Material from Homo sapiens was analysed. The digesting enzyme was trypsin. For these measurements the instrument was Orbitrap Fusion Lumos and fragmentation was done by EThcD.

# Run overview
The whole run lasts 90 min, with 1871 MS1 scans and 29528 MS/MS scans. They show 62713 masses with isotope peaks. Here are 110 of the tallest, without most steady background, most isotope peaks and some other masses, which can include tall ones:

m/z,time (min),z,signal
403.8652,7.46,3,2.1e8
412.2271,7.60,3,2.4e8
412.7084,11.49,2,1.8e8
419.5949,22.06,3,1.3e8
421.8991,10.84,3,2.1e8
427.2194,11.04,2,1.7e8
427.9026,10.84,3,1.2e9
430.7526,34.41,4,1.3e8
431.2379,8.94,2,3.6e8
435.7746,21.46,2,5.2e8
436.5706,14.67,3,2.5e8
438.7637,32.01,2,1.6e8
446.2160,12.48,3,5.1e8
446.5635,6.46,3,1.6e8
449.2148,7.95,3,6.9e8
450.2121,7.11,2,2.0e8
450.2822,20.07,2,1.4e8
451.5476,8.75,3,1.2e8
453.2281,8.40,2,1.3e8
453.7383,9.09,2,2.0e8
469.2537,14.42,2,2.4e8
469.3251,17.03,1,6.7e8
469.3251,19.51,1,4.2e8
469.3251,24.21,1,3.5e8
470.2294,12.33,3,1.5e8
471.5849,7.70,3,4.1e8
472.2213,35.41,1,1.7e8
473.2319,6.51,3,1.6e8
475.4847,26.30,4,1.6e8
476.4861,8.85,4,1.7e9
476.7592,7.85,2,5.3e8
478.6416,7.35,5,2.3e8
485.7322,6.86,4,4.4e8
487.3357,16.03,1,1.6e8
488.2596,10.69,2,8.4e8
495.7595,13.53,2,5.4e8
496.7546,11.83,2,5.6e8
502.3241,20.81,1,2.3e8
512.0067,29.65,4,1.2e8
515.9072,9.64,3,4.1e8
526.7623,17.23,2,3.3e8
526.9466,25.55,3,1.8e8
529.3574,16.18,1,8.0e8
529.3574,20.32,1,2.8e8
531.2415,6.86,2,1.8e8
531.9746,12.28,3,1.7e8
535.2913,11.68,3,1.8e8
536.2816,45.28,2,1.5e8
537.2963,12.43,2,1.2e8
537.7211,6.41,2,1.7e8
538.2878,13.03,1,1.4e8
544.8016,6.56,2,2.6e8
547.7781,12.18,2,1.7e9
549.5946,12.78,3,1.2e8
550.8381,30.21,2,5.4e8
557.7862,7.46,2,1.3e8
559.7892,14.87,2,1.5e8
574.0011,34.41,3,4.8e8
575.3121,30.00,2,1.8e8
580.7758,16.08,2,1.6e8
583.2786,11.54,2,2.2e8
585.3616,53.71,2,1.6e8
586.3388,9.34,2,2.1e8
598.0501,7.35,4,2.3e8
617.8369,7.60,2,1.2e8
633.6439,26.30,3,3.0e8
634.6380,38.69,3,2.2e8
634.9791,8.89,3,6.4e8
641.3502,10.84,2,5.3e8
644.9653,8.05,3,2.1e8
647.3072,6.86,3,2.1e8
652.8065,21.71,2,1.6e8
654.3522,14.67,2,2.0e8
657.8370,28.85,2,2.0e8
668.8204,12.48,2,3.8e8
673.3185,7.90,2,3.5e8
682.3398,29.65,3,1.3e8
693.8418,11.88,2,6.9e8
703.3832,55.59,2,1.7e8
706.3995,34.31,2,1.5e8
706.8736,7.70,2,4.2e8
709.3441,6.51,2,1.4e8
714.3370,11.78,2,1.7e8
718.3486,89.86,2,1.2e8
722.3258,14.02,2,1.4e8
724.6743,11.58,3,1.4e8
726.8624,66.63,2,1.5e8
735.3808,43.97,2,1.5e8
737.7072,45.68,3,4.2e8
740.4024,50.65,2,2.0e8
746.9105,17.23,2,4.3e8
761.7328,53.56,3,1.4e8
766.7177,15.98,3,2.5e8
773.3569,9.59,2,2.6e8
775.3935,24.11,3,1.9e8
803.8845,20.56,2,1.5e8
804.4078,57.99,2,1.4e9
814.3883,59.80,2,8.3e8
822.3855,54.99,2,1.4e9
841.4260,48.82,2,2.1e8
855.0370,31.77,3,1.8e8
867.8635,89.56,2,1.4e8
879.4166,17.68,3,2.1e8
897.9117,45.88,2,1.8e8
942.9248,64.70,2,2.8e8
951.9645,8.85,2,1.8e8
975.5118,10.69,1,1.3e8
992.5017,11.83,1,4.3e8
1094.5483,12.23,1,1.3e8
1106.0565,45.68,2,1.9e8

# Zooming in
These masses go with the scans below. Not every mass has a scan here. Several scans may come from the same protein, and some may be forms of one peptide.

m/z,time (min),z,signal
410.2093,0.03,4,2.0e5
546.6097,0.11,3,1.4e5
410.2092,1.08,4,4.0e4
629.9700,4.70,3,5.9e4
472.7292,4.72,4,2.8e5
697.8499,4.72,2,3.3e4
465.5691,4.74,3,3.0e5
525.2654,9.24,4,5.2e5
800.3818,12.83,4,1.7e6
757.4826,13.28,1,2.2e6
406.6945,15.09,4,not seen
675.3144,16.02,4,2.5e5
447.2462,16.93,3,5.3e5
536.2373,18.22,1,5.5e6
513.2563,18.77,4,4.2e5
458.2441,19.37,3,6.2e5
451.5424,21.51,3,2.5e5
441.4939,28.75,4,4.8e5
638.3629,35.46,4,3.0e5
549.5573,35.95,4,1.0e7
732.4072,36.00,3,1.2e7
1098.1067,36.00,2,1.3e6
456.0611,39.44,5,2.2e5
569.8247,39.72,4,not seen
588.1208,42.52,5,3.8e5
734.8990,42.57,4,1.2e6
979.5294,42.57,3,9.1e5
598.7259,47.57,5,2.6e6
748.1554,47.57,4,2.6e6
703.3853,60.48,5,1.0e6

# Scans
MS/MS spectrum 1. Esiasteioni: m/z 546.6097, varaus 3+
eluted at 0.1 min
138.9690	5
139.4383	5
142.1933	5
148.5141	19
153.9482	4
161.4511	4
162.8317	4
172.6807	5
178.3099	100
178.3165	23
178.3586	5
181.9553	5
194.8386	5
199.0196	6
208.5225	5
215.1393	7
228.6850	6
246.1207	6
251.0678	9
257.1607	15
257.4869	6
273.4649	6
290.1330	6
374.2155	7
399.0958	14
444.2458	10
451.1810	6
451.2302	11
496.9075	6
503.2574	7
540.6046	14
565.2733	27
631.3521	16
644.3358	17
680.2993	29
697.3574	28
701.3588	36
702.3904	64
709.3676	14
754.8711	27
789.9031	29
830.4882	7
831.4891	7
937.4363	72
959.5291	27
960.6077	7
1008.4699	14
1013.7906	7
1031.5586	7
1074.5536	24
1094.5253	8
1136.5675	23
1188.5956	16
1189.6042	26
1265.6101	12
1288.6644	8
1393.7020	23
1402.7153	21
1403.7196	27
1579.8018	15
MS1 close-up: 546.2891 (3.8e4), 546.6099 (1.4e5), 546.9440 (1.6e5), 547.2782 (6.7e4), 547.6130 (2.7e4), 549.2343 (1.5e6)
Peptide: GYNVNDEKAKEKDK, almost certain, 99%
Fragment ions:
246.12  z2
374.22  z3
451.23  c4
503.26  z4
540.60  p-H2O+++
565.27  c5
631.35  z5
644.34  z11++
680.30  c6
697.36  c12++
701.36  z12++
702.39  z6
709.37  y12++
754.87  c13++
830.49  z7
831.49  z7+H
937.44  c8
959.53  z8
1008.47  c9
1074.55  z9
1136.57  c10
1188.60  z10
1189.60  z10+H
1265.61  c11
1288.66  z11+H
1393.70  c12
1402.72  z12+H
1403.72  z12+H isotope

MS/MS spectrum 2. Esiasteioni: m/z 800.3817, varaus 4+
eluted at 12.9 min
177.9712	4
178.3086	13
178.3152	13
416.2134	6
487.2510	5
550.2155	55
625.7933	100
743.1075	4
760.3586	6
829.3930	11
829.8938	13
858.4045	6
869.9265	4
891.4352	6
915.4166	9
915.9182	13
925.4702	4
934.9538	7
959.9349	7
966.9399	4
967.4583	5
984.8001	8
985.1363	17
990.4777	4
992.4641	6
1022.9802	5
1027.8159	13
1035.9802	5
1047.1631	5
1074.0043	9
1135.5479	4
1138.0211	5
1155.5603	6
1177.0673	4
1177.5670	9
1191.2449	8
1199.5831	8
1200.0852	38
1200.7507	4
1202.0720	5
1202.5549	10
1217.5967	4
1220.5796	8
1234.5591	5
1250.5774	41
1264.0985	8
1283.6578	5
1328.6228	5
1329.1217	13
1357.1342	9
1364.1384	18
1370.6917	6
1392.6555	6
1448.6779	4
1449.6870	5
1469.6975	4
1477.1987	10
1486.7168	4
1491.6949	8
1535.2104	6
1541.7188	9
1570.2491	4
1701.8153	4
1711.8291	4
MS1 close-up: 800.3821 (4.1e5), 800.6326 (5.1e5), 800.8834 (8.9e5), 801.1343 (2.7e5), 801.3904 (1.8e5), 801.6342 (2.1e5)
Peptide: TEAPAAPAAQETKSDGAPASDSKPGSSEAAPSSK, almost certain, 99%
Fragment ions:
416.21  c4
487.25  c5
760.36  z8
829.39  z18++
829.89  z18++ isotope
891.44  c19++
915.42  z20++
915.92  z20++ isotope
925.47  c10
934.95  c20++
966.94  y21++
984.80  z32+++
985.14  z32+++ isotope
992.46  c21++
1022.98  z22++
1027.82  z33+++
1035.98  c22++
1138.02  z24++
1155.56  c12
1177.07  c25++
1177.57  c25++ isotope
1217.60  z13+H
1220.58  c26++
1264.10  c27++
1283.66  c13
1328.62  c28++
1329.12  c28++ isotope
1357.13  z29++
1364.14  c29++
1370.69  c14
1392.66  z30++
1491.69  c32++
1535.21  c33++

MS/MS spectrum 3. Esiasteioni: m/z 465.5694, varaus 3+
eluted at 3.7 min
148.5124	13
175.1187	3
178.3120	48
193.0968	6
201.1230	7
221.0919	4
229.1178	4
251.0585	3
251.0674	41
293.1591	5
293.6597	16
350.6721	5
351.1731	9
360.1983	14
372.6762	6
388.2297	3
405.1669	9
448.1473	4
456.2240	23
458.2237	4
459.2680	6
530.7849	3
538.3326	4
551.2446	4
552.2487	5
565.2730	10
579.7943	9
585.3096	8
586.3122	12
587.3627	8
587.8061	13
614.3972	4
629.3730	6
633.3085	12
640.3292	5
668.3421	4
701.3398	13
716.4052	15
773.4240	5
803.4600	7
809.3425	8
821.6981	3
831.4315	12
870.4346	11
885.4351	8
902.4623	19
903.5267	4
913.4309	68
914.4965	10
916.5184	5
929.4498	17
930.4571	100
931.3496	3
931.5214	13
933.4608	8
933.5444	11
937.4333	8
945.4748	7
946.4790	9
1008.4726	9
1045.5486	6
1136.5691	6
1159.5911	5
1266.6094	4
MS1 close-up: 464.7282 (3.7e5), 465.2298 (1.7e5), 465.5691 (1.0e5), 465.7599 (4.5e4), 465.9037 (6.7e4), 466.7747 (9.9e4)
Against scan 1, the neutral mass is about 243.12 Da lighter. Recurring here: scan 1's c5, c8, c9 and c10. Moved by the same mass, divided by the ion's charge: scan 1's c13++ to 633.31 (c11++ here), y12++ to 587.81 (y10++ here), z5 to 388.23 (z3 here), z6 to 459.27 (z4 here), z7 to 587.36 (z5 here).
Peptide: GYNVNDEKAKEK, almost certain, 99%
Fragment ions:
193.10  a2
221.09  b2
388.23  z3
459.27  z4
530.78  y9++
565.27  c5
579.79  z10++
587.36  z5
587.81  y10++
633.31  c11++
716.41  z6
809.34  c7
831.43  z7
937.43  c8
945.47  z8
946.48  z8+H
1008.47  c9
1045.55  z9+H
1136.57  c10
1159.59  z10+H

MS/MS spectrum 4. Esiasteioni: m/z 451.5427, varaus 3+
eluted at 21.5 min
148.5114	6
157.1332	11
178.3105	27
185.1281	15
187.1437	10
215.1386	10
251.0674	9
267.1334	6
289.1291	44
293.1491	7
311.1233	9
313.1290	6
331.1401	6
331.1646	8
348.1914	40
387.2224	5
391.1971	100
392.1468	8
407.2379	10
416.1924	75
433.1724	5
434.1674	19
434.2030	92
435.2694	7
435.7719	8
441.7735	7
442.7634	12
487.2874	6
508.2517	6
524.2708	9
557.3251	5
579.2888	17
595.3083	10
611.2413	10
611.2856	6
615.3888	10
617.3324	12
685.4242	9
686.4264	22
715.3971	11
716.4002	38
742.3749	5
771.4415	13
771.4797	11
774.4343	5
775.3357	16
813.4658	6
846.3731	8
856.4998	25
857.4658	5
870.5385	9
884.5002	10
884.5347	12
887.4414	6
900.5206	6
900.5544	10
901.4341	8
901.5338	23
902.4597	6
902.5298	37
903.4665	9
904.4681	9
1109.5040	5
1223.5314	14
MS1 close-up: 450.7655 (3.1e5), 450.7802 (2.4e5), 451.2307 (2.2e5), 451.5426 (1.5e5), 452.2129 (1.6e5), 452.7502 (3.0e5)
Peptide: DHGETAFAVYDK, highly likely, 90%
Fragment ions:
508.25  z4
524.27  y4
579.29  z5
595.31  y5
611.24  b6
611.29  z11++
742.37  y6
775.34  c7
846.37  c8
1223.53  c11

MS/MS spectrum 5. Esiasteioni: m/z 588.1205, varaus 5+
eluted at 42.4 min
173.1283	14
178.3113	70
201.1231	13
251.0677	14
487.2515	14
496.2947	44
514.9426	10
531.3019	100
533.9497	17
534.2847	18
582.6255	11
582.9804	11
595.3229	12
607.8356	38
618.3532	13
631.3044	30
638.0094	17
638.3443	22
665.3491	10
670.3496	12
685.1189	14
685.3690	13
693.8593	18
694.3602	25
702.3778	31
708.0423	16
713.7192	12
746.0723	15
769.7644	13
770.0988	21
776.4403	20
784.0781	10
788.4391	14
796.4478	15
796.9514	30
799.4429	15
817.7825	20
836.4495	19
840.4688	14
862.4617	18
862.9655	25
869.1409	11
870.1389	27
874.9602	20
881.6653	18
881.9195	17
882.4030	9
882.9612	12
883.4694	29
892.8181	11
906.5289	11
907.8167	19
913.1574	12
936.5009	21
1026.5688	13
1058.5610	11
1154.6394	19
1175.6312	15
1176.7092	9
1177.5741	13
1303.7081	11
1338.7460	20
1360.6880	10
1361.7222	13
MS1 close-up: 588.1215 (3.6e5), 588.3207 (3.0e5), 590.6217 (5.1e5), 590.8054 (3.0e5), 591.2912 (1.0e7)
Peptide: TVDGPSGKLWRDGRGALQNIIPASTGAAK, almost certain, 99%
Fragment ions:
173.13  a2
201.12  b2
487.25  c5
514.94  c14+++
533.95  c15+++
534.28  y6
595.32  c17+++
607.84  c11++
631.30  c7
638.01  c18+++
638.34  c18+++ isotope
665.35  c12++
670.35  b19+++
693.86  c13++
694.36  c13++ isotope
702.38  y8
708.04  b20+++
713.72  c20+++
769.76  z22+++
770.10  z22+++ isotope
776.44  z16++
799.44  z9
817.78  z24+++
836.45  c24+++
862.46  z18++
862.97  z18++ isotope
869.14  z26+++
870.14  c25+++
874.96  b17-H2O++
883.47  b26+++
936.50  c28+++
1026.57  z11
1058.56  c10
1338.75  z14

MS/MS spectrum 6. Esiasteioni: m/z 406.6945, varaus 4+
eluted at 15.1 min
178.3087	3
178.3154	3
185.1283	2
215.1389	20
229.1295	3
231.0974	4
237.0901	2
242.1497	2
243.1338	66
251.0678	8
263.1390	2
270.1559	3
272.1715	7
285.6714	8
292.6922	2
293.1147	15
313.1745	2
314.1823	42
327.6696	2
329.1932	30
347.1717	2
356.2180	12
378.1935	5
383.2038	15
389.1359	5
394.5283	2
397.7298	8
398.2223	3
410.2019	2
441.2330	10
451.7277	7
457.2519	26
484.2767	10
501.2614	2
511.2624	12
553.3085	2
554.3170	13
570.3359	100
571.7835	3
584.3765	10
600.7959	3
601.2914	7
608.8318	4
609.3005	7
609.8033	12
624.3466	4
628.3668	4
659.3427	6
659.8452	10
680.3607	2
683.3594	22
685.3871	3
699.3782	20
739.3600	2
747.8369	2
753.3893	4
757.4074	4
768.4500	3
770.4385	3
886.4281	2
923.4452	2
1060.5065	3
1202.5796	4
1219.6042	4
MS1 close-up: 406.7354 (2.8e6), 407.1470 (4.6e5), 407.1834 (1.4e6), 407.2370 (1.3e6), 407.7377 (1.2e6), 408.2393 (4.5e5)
Peptide: unknown
Seems to contain ions of: LELQGPR/2 at m/z 406.74, with b2 243.13, y2 272.17, y3 329.19, b3 356.22, y4 457.25, b4 484.28, y5 570.34, y6 699.38

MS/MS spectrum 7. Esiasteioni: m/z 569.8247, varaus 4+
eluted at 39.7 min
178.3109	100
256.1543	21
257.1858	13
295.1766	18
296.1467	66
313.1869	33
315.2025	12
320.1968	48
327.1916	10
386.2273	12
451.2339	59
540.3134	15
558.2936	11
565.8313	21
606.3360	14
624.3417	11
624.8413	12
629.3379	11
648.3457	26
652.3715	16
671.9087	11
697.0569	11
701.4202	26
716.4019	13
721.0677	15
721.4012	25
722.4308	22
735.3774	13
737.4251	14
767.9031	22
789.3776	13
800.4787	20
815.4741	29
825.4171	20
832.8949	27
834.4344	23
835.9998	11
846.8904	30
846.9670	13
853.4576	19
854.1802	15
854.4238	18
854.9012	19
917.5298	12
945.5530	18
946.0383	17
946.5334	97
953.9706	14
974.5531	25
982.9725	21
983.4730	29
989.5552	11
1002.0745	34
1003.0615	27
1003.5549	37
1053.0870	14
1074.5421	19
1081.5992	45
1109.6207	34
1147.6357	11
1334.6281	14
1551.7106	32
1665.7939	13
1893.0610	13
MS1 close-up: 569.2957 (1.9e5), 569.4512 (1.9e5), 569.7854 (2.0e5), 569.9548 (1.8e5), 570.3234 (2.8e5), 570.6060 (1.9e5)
Peptide: VGVNGFGRIGRLVTRAAFNSGK, almost certain, 99%
Fragment ions:
386.23  c4-H
565.83  c11++
648.35  c7
652.37  z12++
671.91  c13++
716.40  c21+++
721.07  z21+++
721.40  z21+++ isotope
722.43  c14++
737.43  z14++
800.48  c15++
815.47  z15++
834.43  z8
836.00  c16++
917.53  c9
946.04  z18++
974.55  c10
1002.07  c19++
1003.06  z19++
1003.55  z19++ isotope
1147.64  z11

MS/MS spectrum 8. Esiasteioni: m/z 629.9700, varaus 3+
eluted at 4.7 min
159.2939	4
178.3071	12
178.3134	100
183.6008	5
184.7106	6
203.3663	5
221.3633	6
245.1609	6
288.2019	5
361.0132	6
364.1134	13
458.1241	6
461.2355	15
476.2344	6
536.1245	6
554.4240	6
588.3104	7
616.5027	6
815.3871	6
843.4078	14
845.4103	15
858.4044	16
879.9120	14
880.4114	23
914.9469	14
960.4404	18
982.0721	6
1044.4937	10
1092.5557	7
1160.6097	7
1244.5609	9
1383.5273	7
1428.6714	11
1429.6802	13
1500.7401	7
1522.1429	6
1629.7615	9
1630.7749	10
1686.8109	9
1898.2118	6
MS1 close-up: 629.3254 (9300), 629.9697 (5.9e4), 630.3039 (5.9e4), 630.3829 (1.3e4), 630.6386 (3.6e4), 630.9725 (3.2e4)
Peptide: EGKEKPDQDAEGKAEEK, almost certain, 99%
Fragment ions:
461.24  c4
476.23  y4
588.31  z5
815.39  c15++
843.41  z15++
845.41  z8
960.44  z9
1044.49  c9
1244.56  c11
1428.67  z13
1429.68  c13
1500.74  c14
1629.76  c15
1630.77  c15 isotope
1686.81  z15+H

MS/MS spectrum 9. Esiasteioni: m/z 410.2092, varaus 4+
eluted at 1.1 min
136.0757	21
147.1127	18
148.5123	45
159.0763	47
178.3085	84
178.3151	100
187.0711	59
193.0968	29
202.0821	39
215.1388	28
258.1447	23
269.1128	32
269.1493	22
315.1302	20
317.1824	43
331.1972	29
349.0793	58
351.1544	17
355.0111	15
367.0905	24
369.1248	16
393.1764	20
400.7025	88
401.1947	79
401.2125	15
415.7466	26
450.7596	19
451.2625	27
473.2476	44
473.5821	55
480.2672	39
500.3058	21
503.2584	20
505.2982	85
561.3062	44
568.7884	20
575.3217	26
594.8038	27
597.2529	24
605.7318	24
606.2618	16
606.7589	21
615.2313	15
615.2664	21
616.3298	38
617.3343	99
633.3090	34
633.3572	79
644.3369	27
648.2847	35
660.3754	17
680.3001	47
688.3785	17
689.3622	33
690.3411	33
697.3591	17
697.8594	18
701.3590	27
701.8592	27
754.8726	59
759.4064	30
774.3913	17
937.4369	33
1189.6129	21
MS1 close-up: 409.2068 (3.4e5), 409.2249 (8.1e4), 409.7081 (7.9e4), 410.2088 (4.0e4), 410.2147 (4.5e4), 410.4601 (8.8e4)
The same neutral mass as scan 1, at another charge. Recurring here: scan 1's c6, c8, c12++, c13++, z4, z11++ and z12++.
Peptide: GYNVNDEKAKEKDK, almost certain, 99%
Fragment ions:
136.08  imm(Y)
147.11  y1
193.10  a2
351.15  c3-H
415.75  z7++
473.25  y12+++
473.58  y12+++ isotope
480.27  z8++
503.26  z4
568.79  c10++
594.80  z10++
633.31  c11++
644.34  z11++
680.30  c6
697.36  c12++
697.86  c12++ isotope
701.36  z12++
701.86  z12++ isotope
754.87  c13++
937.44  c8
1189.61  z10+H

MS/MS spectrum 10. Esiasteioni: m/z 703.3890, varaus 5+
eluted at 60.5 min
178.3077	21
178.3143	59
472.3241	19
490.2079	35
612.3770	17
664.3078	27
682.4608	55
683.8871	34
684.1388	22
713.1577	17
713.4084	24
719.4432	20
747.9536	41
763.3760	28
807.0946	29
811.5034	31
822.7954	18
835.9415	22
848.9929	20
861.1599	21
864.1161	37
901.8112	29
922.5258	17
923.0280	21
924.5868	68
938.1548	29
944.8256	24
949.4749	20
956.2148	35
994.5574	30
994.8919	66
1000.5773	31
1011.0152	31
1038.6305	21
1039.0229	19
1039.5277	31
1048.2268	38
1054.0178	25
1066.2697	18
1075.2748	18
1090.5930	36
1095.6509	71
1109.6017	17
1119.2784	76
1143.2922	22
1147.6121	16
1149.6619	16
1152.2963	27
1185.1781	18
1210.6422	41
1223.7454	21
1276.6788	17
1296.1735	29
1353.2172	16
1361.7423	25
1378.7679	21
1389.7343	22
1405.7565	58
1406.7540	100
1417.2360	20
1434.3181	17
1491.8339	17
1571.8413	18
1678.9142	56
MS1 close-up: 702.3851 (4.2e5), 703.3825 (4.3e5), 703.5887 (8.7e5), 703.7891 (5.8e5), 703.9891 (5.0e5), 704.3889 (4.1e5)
Peptide: AVGKVIPELNGKLTGMAFRVPTANVSVVDLTC(+57.02)R, almost certain, 99%
Fragment ions:
472.32  c5
612.38  c12++
664.31  y5
682.46  c7
719.44  c14++
747.95  c15++
763.38  y6
807.09  z22+++
811.50  c8
835.94  z15++
848.99  c17++
861.16  c25+++
864.12  z24+++
901.81  z25+++
922.53  c18++
923.03  c18++ isotope
924.59  c9
944.83  z26+++
949.47  y8
956.21  c28+++
994.56  c29+++
994.89  c29+++ isotope
1000.58  c19++
1038.63  c10
1039.02  z19++
1039.53  z19++ isotope
1090.59  z30+++
1095.65  c11
1109.60  z31+++
1119.28  c32+++
1223.75  c12

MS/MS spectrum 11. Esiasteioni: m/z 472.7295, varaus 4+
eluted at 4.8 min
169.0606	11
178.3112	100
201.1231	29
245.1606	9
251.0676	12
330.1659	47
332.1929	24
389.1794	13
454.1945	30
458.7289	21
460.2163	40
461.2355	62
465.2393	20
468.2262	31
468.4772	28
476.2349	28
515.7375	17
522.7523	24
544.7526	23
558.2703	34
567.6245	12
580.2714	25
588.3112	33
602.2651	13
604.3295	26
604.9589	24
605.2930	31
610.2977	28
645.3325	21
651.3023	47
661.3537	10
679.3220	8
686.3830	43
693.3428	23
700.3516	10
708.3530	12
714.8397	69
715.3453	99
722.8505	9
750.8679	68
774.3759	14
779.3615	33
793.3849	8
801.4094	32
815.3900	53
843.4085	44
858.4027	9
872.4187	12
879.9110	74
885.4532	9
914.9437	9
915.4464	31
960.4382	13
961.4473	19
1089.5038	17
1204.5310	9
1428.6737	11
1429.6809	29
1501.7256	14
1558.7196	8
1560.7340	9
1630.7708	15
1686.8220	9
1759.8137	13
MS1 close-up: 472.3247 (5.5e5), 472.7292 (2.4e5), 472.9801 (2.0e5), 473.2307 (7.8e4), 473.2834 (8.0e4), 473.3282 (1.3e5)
Same neutral mass as scan 8, at another charge and at about the same time. Recurring here: scan 8's c4, c13, c15++, y4, z5, z9, z13 and z15++.
Peptide: EGKEKPDQDAEGKAEEK, almost certain, 99%
Fragment ions:
169.06  b2-H2O
332.19  c3
389.18  z3
460.22  z4
461.24  c4
465.24  c8++
468.23  p-H2O++++
468.48  p-NH3++++
476.23  y4
522.75  c9++
544.75  z10++
558.27  c10++
588.31  z5
602.27  z11++
604.33  y5
645.33  z6
651.30  c12++
661.35  y6
686.38  c6
714.84  z13++
715.35  c13++
722.85  y13++
750.87  c14++
774.38  z7
779.36  z14++
801.41  c7
815.39  c15++
843.41  z15++
879.91  c16++
960.44  z9
961.45  z9+H
1089.50  z10+H
1204.53  z11+H
1428.67  z13
1429.68  c13
1558.72  z14+H
1686.82  z15+H

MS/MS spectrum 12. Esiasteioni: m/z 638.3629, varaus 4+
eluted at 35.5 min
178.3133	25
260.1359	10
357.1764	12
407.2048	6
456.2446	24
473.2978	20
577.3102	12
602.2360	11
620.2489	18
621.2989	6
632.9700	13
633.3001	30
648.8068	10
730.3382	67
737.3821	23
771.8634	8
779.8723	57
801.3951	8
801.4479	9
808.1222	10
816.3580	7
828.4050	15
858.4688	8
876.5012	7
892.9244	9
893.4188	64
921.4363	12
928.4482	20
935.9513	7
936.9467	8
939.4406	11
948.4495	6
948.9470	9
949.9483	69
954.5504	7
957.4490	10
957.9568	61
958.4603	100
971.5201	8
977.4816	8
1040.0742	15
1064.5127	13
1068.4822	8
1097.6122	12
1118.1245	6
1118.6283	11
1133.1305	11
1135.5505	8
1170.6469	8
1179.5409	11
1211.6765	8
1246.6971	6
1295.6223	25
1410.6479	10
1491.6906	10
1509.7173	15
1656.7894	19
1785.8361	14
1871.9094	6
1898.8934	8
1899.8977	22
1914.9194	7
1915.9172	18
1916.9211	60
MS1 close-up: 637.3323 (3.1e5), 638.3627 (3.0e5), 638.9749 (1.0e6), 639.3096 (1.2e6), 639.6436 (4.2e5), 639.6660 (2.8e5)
Peptide: LWRDGRGALQNIIPASTGAAKAVGK, highly likely, 90%
Fragment ions:
473.30  c3
577.31  b10++
801.45  c6
858.47  c7
1040.07  z22++
1097.61  c21++
1118.12  z23++
1118.63  z23++ isotope
1133.13  c22++
1170.65  c10

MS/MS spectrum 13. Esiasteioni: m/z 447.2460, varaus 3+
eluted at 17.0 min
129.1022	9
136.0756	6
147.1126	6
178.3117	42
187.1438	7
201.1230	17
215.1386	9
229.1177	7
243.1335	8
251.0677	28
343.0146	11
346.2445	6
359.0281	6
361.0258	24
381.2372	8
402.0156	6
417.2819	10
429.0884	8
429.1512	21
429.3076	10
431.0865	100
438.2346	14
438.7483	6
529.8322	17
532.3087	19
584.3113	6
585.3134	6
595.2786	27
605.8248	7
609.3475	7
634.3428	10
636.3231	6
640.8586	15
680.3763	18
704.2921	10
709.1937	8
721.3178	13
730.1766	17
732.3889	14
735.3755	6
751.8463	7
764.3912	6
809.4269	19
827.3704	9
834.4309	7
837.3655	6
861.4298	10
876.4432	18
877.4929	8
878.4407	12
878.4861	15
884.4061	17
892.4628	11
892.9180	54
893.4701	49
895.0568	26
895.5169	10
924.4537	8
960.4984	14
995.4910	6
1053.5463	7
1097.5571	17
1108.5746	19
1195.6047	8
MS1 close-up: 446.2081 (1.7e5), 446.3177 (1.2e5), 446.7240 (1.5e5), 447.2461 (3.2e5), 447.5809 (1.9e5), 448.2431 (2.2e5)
Peptide: KSLADEAEVHLK, almost certain, 99%
Fragment ions:
129.10  y1-H2O
147.11  y1
346.24  c3
381.24  z3
417.28  c4
532.31  c5
605.82  c11++
609.35  z5
732.39  c7
809.43  z7
827.37  b8-NH3
861.43  c8
924.45  z8
960.50  c9
995.49  z9
1097.56  c10
1108.57  z10
1195.60  z11

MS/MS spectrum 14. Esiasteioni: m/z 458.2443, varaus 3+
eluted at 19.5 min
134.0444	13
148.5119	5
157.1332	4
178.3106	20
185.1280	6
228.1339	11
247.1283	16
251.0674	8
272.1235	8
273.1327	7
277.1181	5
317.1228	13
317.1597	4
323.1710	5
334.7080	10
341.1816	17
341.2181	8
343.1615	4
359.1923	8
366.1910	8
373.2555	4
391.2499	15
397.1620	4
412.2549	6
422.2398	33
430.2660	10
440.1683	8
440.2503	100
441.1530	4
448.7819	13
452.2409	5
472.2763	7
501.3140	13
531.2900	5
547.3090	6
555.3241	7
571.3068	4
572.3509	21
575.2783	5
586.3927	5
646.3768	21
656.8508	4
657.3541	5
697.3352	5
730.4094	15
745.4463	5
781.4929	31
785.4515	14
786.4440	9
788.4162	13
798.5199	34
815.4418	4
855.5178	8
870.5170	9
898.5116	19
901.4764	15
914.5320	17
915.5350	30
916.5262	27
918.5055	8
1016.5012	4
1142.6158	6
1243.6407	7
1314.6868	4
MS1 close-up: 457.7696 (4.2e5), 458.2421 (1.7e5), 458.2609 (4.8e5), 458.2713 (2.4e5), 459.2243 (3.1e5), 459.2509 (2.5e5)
Peptide: NTNVEDVLNARK, highly likely, 90%
Fragment ions:
452.24  p-H2O+++
472.28  z4
571.31  z10++
575.28  c5
1016.50  c9
1142.62  z10+H
1243.64  c11

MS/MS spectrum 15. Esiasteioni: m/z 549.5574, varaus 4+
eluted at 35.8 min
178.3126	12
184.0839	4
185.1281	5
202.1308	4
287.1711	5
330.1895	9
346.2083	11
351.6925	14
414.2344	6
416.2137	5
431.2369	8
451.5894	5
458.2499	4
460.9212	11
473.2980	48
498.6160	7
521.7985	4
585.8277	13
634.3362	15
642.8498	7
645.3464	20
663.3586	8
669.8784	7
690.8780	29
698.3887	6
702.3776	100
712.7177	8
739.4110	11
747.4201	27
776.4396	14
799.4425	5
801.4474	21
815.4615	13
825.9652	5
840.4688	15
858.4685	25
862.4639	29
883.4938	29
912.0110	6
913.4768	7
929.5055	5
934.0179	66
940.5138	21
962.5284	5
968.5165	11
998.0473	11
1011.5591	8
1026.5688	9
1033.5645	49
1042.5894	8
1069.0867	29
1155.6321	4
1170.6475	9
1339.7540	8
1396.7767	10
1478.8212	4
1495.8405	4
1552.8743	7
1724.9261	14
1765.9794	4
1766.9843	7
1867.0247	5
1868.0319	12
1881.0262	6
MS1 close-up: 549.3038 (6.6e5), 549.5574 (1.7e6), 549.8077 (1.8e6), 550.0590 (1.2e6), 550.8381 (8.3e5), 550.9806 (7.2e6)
Compared with scan 12, this peptide measures about 355.22 Da lighter. The peaks in common include scan 12's c3, c6 and c7. Moved by the same mass, divided by the ion's charge: scan 12's z22++ to 862.46 (z18++ here), z23++ to 940.51 (z19++ here).
Peptide: LWRDGRGALQNIIPASTGAAK, almost certain, 99%
Fragment ions:
185.13  internal AL
202.13  z2
330.19  z4
346.21  y4
351.69  y8++
431.24  z5
460.92  b12+++
473.30  c3
498.62  b13+++
521.80  y11++
585.83  y12++
634.34  b11++
642.85  c11++
645.35  c5
669.88  z14++
690.88  b12++
698.39  z15++
702.38  y8
747.42  b13++
776.44  z16++
799.44  z9
801.45  c6
815.46  y9
858.47  c7
862.46  z18++
883.49  c16++
929.51  c8
934.02  c17++
940.51  z19++
962.53  c18++
998.05  c19++
1026.57  z11
1033.56  c20++
1042.59  y11
1155.63  z12+H
1170.65  y12
1339.75  z14+H
1396.78  z15+H
1552.87  z16+H
1724.93  z18+H
1765.98  c16
1766.98  c16 isotope
1867.02  c17
1881.03  z19+H

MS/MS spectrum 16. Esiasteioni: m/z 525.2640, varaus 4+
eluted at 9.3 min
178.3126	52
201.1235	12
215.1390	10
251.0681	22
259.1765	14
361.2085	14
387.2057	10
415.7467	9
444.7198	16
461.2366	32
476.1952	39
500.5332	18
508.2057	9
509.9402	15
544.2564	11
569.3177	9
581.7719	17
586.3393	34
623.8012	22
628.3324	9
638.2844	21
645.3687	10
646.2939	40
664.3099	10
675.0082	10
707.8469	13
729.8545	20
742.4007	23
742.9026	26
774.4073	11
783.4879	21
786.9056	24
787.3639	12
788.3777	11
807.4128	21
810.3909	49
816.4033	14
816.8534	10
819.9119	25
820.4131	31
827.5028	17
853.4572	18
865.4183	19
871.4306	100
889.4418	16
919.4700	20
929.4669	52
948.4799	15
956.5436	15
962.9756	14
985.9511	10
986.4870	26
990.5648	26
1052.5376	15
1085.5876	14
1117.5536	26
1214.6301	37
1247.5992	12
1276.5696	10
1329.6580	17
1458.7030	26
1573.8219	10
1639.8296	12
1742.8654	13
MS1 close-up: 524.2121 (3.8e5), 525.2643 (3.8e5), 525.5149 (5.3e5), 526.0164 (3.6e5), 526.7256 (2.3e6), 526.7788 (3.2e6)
Peptide: EGEKDAAAAKEEAPKAEPEK, highly likely, 90%
Fragment ions:
461.24  c4
623.80  c12++
628.33  y11++
646.29  c6-H
707.85  c14++
807.41  c16++
819.91  z16++
820.41  z16++ isotope
853.46  z8
948.48  z18++
1117.55  c11
1639.83  z16+H
1742.87  c17

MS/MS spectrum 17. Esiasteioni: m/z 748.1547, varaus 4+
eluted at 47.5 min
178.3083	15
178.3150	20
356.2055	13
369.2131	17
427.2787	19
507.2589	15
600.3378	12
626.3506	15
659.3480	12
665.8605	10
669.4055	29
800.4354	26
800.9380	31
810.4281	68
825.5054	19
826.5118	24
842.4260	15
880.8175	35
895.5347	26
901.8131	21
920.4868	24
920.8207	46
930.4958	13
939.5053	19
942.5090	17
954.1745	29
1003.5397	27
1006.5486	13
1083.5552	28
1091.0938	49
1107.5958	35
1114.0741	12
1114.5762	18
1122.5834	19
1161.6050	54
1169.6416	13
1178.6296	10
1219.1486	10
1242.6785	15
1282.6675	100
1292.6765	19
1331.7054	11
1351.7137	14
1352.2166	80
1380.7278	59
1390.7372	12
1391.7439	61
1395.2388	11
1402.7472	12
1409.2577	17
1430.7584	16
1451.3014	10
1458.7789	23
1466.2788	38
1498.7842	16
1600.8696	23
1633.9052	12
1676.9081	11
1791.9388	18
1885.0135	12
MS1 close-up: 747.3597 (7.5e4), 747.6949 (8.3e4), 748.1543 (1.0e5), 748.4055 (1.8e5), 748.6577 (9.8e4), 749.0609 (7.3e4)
Peptide: LTGM(+15.99)AFRVPTANVSVVDLTC(+57.02)RLEKPAK, almost certain, 99%
Fragment ions:
369.21  internal VPTA
427.28  z4
507.26  c5
600.34  z10++
665.86  y11++
669.41  z6
800.44  z14++
800.94  z14++ isotope
810.43  c7
825.51  z7
826.51  z7+H
920.49  z25+++
920.82  z25+++ isotope
930.50  c25+++
942.51  z17++
954.17  c26+++
1003.54  c19++
1006.55  c9
1083.56  c20++
1091.09  z20++
1107.60  c10
1161.61  b11
1178.63  c11
1242.68  z22++
1282.67  c23++
1292.68  c12
1351.71  z24++
1390.74  c13-H
1391.74  c13
1395.24  c25++
1430.76  c26++
1600.87  z14+H
1676.91  c16
1791.94  c17
1885.01  z17+H

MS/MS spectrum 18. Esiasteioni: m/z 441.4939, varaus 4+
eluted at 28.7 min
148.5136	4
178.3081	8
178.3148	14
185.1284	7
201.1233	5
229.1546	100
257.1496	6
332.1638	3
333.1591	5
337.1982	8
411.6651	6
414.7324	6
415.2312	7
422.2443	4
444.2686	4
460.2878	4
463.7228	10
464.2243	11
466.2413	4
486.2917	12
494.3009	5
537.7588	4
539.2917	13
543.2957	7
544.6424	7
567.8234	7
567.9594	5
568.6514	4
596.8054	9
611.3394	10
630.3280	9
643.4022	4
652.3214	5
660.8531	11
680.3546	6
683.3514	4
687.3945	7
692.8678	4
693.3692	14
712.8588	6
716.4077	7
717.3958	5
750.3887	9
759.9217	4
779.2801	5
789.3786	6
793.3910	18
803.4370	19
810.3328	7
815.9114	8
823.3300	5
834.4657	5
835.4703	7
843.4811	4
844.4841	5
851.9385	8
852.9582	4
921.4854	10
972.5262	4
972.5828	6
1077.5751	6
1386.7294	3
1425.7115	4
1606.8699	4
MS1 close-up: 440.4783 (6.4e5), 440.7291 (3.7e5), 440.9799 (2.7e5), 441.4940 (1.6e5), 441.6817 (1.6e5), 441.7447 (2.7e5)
Peptide: MPSLPSYKVGDKIATR, almost certain, 99%
Fragment ions:
333.16  c3
422.24  z8++
444.27  z4
460.29  y4
486.29  z9++
494.30  y9++
539.29  c10++
543.30  c5
544.64  y15+++
567.82  z10++
596.81  c11++
611.34  z11++
630.33  c6
660.85  c12++
687.39  z6
716.41  z13++
717.40  c13++
759.92  z14++
793.39  c7
803.44  c15++
843.48  z8
844.48  z8+H
921.49  c8
972.58  z9+H
1077.58  c10

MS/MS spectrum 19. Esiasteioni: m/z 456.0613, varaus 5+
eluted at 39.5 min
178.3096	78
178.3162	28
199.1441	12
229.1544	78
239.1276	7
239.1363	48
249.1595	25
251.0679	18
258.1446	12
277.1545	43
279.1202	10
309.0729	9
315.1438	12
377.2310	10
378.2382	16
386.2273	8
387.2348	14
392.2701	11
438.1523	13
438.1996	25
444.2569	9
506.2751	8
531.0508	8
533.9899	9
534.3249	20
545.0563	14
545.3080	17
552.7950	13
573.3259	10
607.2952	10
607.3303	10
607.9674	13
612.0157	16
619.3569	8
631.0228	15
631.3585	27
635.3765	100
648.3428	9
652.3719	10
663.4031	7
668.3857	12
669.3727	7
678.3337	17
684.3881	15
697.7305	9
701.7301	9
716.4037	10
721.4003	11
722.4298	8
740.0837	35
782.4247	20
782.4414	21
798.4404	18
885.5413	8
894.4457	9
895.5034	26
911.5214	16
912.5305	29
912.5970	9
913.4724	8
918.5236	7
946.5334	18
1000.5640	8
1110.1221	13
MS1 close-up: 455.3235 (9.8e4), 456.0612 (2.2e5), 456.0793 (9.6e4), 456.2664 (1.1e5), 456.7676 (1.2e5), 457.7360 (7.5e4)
Same neutral mass as scan 7, at another charge and at about the same time. Shared peaks include that scan's c7, c14++, c21+++ and z12++.
Peptide: VGVNGFGRIGRLVTRAAFNSGK, highly likely, 90%
Fragment ions:
386.23  c4-H
387.23  c4
444.26  c5
533.99  c15+++
573.33  y11-H2O++
607.30  z6
612.02  z17+++
631.02  z18+++
631.36  z18+++ isotope
648.34  c7
652.37  z12++
668.39  c19+++
678.33  z7
716.40  c21+++
722.43  c14++

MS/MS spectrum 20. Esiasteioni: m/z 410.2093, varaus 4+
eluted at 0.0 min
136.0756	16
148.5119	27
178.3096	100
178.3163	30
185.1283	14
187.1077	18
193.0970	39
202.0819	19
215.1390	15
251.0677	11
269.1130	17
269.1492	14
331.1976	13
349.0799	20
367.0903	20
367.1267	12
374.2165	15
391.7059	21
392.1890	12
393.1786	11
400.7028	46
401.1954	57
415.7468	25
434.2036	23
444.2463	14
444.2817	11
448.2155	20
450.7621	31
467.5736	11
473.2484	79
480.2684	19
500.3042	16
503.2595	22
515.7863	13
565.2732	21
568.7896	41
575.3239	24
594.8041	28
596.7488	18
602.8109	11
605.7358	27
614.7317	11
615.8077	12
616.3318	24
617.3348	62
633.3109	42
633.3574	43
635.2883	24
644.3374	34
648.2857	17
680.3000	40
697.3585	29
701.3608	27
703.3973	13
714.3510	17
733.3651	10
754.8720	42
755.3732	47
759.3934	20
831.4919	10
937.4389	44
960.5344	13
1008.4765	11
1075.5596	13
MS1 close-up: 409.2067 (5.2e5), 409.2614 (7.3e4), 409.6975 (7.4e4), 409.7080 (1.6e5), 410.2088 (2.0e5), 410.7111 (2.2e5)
Same precursor as scan 9. The peaks in common include that scan's c13++, y12+++, z4, z7++, z8++, z10++, z11++ and z12++.
Peptide: GYNVNDEKAKEKDK, almost certain, 99%
Fragment ions:
136.08  imm(Y)
187.11  y3-NH3++
193.10  a2
374.22  z3
415.75  z7++
434.20  b4
473.25  y12+++
480.27  z8++
503.26  z4
565.27  c5
568.79  c10++
594.80  z10++
602.81  y10++
633.31  c11++
644.34  z11++
680.30  c6
697.36  c12++
701.36  z12++
703.40  z6+H
754.87  c13++
755.37  c13++ isotope
831.49  z7+H
937.44  c8
960.53  z8+H
1008.48  c9
1075.56  z9+H

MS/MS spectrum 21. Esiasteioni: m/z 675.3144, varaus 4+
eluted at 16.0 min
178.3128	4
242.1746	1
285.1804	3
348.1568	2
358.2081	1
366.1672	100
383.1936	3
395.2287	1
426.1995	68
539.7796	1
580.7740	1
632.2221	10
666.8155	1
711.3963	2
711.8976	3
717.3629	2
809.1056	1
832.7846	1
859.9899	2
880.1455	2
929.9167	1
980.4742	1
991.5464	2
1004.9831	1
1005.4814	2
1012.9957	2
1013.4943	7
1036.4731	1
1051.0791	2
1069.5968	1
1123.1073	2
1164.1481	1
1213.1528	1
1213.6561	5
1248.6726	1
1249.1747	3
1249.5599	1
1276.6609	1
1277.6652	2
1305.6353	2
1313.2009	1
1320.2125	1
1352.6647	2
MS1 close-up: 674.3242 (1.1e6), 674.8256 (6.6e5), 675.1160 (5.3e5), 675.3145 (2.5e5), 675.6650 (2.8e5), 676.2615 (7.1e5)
Peptide: AEGAATEEEGTPKESEPQAAAEPAEAK, about even, 60%; or none of these, about even, 40%
Fragment ions:
929.92  c18++
1036.47  c21++
1249.56  y25++

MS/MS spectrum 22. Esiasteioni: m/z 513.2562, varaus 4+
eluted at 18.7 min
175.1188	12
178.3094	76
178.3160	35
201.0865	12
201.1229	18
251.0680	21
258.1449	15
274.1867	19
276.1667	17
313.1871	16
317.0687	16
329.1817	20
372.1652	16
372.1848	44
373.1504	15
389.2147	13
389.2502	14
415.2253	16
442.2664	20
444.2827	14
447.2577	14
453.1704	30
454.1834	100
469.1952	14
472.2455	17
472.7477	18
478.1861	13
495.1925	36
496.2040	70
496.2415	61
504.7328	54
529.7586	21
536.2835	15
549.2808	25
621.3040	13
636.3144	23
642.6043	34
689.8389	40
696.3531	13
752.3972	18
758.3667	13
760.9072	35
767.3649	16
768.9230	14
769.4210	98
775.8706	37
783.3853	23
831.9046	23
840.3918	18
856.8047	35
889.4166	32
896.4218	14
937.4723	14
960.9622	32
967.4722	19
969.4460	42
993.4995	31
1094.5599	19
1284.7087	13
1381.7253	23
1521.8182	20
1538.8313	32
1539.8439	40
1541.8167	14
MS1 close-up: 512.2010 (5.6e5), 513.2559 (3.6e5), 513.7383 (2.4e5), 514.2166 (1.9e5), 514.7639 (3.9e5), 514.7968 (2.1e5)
Peptide: KAGDFHRNDSIYEELQK, almost certain, 99%
Fragment ions:
258.14  y2-NH3
274.19  c3
372.18  b4
389.21  c4
415.23  c7++
472.25  c8++
472.75  c8++ isotope
529.76  c9++
536.28  c5
621.30  b11++
689.84  z11++
758.37  z12++
775.87  c13++
831.90  z13++
840.39  c14++
889.42  z14++
960.96  c16++
993.50  z8

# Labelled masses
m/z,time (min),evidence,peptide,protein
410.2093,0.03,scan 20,GYNVNDEKAKEKDK,BASP1
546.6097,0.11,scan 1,GYNVNDEKAKEKDK,BASP1
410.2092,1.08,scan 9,GYNVNDEKAKEKDK,BASP1
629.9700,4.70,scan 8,EGKEKPDQDAEGKAEEK,BASP1
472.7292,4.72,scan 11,EGKEKPDQDAEGKAEEK,BASP1
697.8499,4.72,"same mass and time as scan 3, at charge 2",GYNVNDEKAKEK,BASP1
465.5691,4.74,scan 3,GYNVNDEKAKEK,BASP1
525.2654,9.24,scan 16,EGEKDAAAAKEEAPKAEPEK,BASP1
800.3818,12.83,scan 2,TEAPAAPAAQETKSDGAPASDSKPGSSEAAPSSK,BASP1
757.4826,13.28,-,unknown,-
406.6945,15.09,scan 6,unknown,-
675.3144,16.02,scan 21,AEGAATEEEGTPKESEPQAAAEPAEAK (uncertain),"BASP1, if the peptide is right"
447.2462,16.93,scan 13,KSLADEAEVHLK,GAS7
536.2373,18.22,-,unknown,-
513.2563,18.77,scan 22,KAGDFHRNDSIYEELQK,FHIT
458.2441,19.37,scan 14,NTNVEDVLNARK,CCDC43
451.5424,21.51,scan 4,DHGETAFAVYDK,TNC
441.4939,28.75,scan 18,MPSLPSYKVGDKIATR,TKT
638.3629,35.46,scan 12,LWRDGRGALQNIIPASTGAAKAVGK,GAPDH
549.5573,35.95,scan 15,LWRDGRGALQNIIPASTGAAK,GAPDH
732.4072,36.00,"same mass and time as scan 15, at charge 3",LWRDGRGALQNIIPASTGAAK,GAPDH
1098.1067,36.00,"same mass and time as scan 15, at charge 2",LWRDGRGALQNIIPASTGAAK,GAPDH
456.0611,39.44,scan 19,VGVNGFGRIGRLVTRAAFNSGK,GAPDH
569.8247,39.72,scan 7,VGVNGFGRIGRLVTRAAFNSGK,GAPDH
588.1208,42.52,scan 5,TVDGPSGKLWRDGRGALQNIIPASTGAAK,GAPDH
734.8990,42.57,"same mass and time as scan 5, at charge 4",TVDGPSGKLWRDGRGALQNIIPASTGAAK,GAPDH
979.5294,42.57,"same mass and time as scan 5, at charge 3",TVDGPSGKLWRDGRGALQNIIPASTGAAK,GAPDH
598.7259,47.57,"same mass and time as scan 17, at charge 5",LTGM(+15.99)AFRVPTANVSVVDLTC(+57.02)RLEKPAK,GAPDH
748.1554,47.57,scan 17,LTGM(+15.99)AFRVPTANVSVVDLTC(+57.02)RLEKPAK,GAPDH
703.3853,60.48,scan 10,AVGKVIPELNGKLTGMAFRVPTANVSVVDLTC(+57.02)R,GAPDH

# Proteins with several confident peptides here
- Scans 1, 2, 3, 8, 9, 11, 16 and 20: 5 peptides of Brain acid soluble protein 1 (BASP1, P80723). These scans cover residues 11-24, 53-89 and 151-184 of its 227 residues. Scan 21 may belong here too.
- Scans 5, 7, 10, 12, 15, 17 and 19: 6 peptides of Glyceraldehyde-3-phosphate dehydrogenase (GAPDH, P04406). These scans cover residues 6-27 and 187-254 of its 335 residues.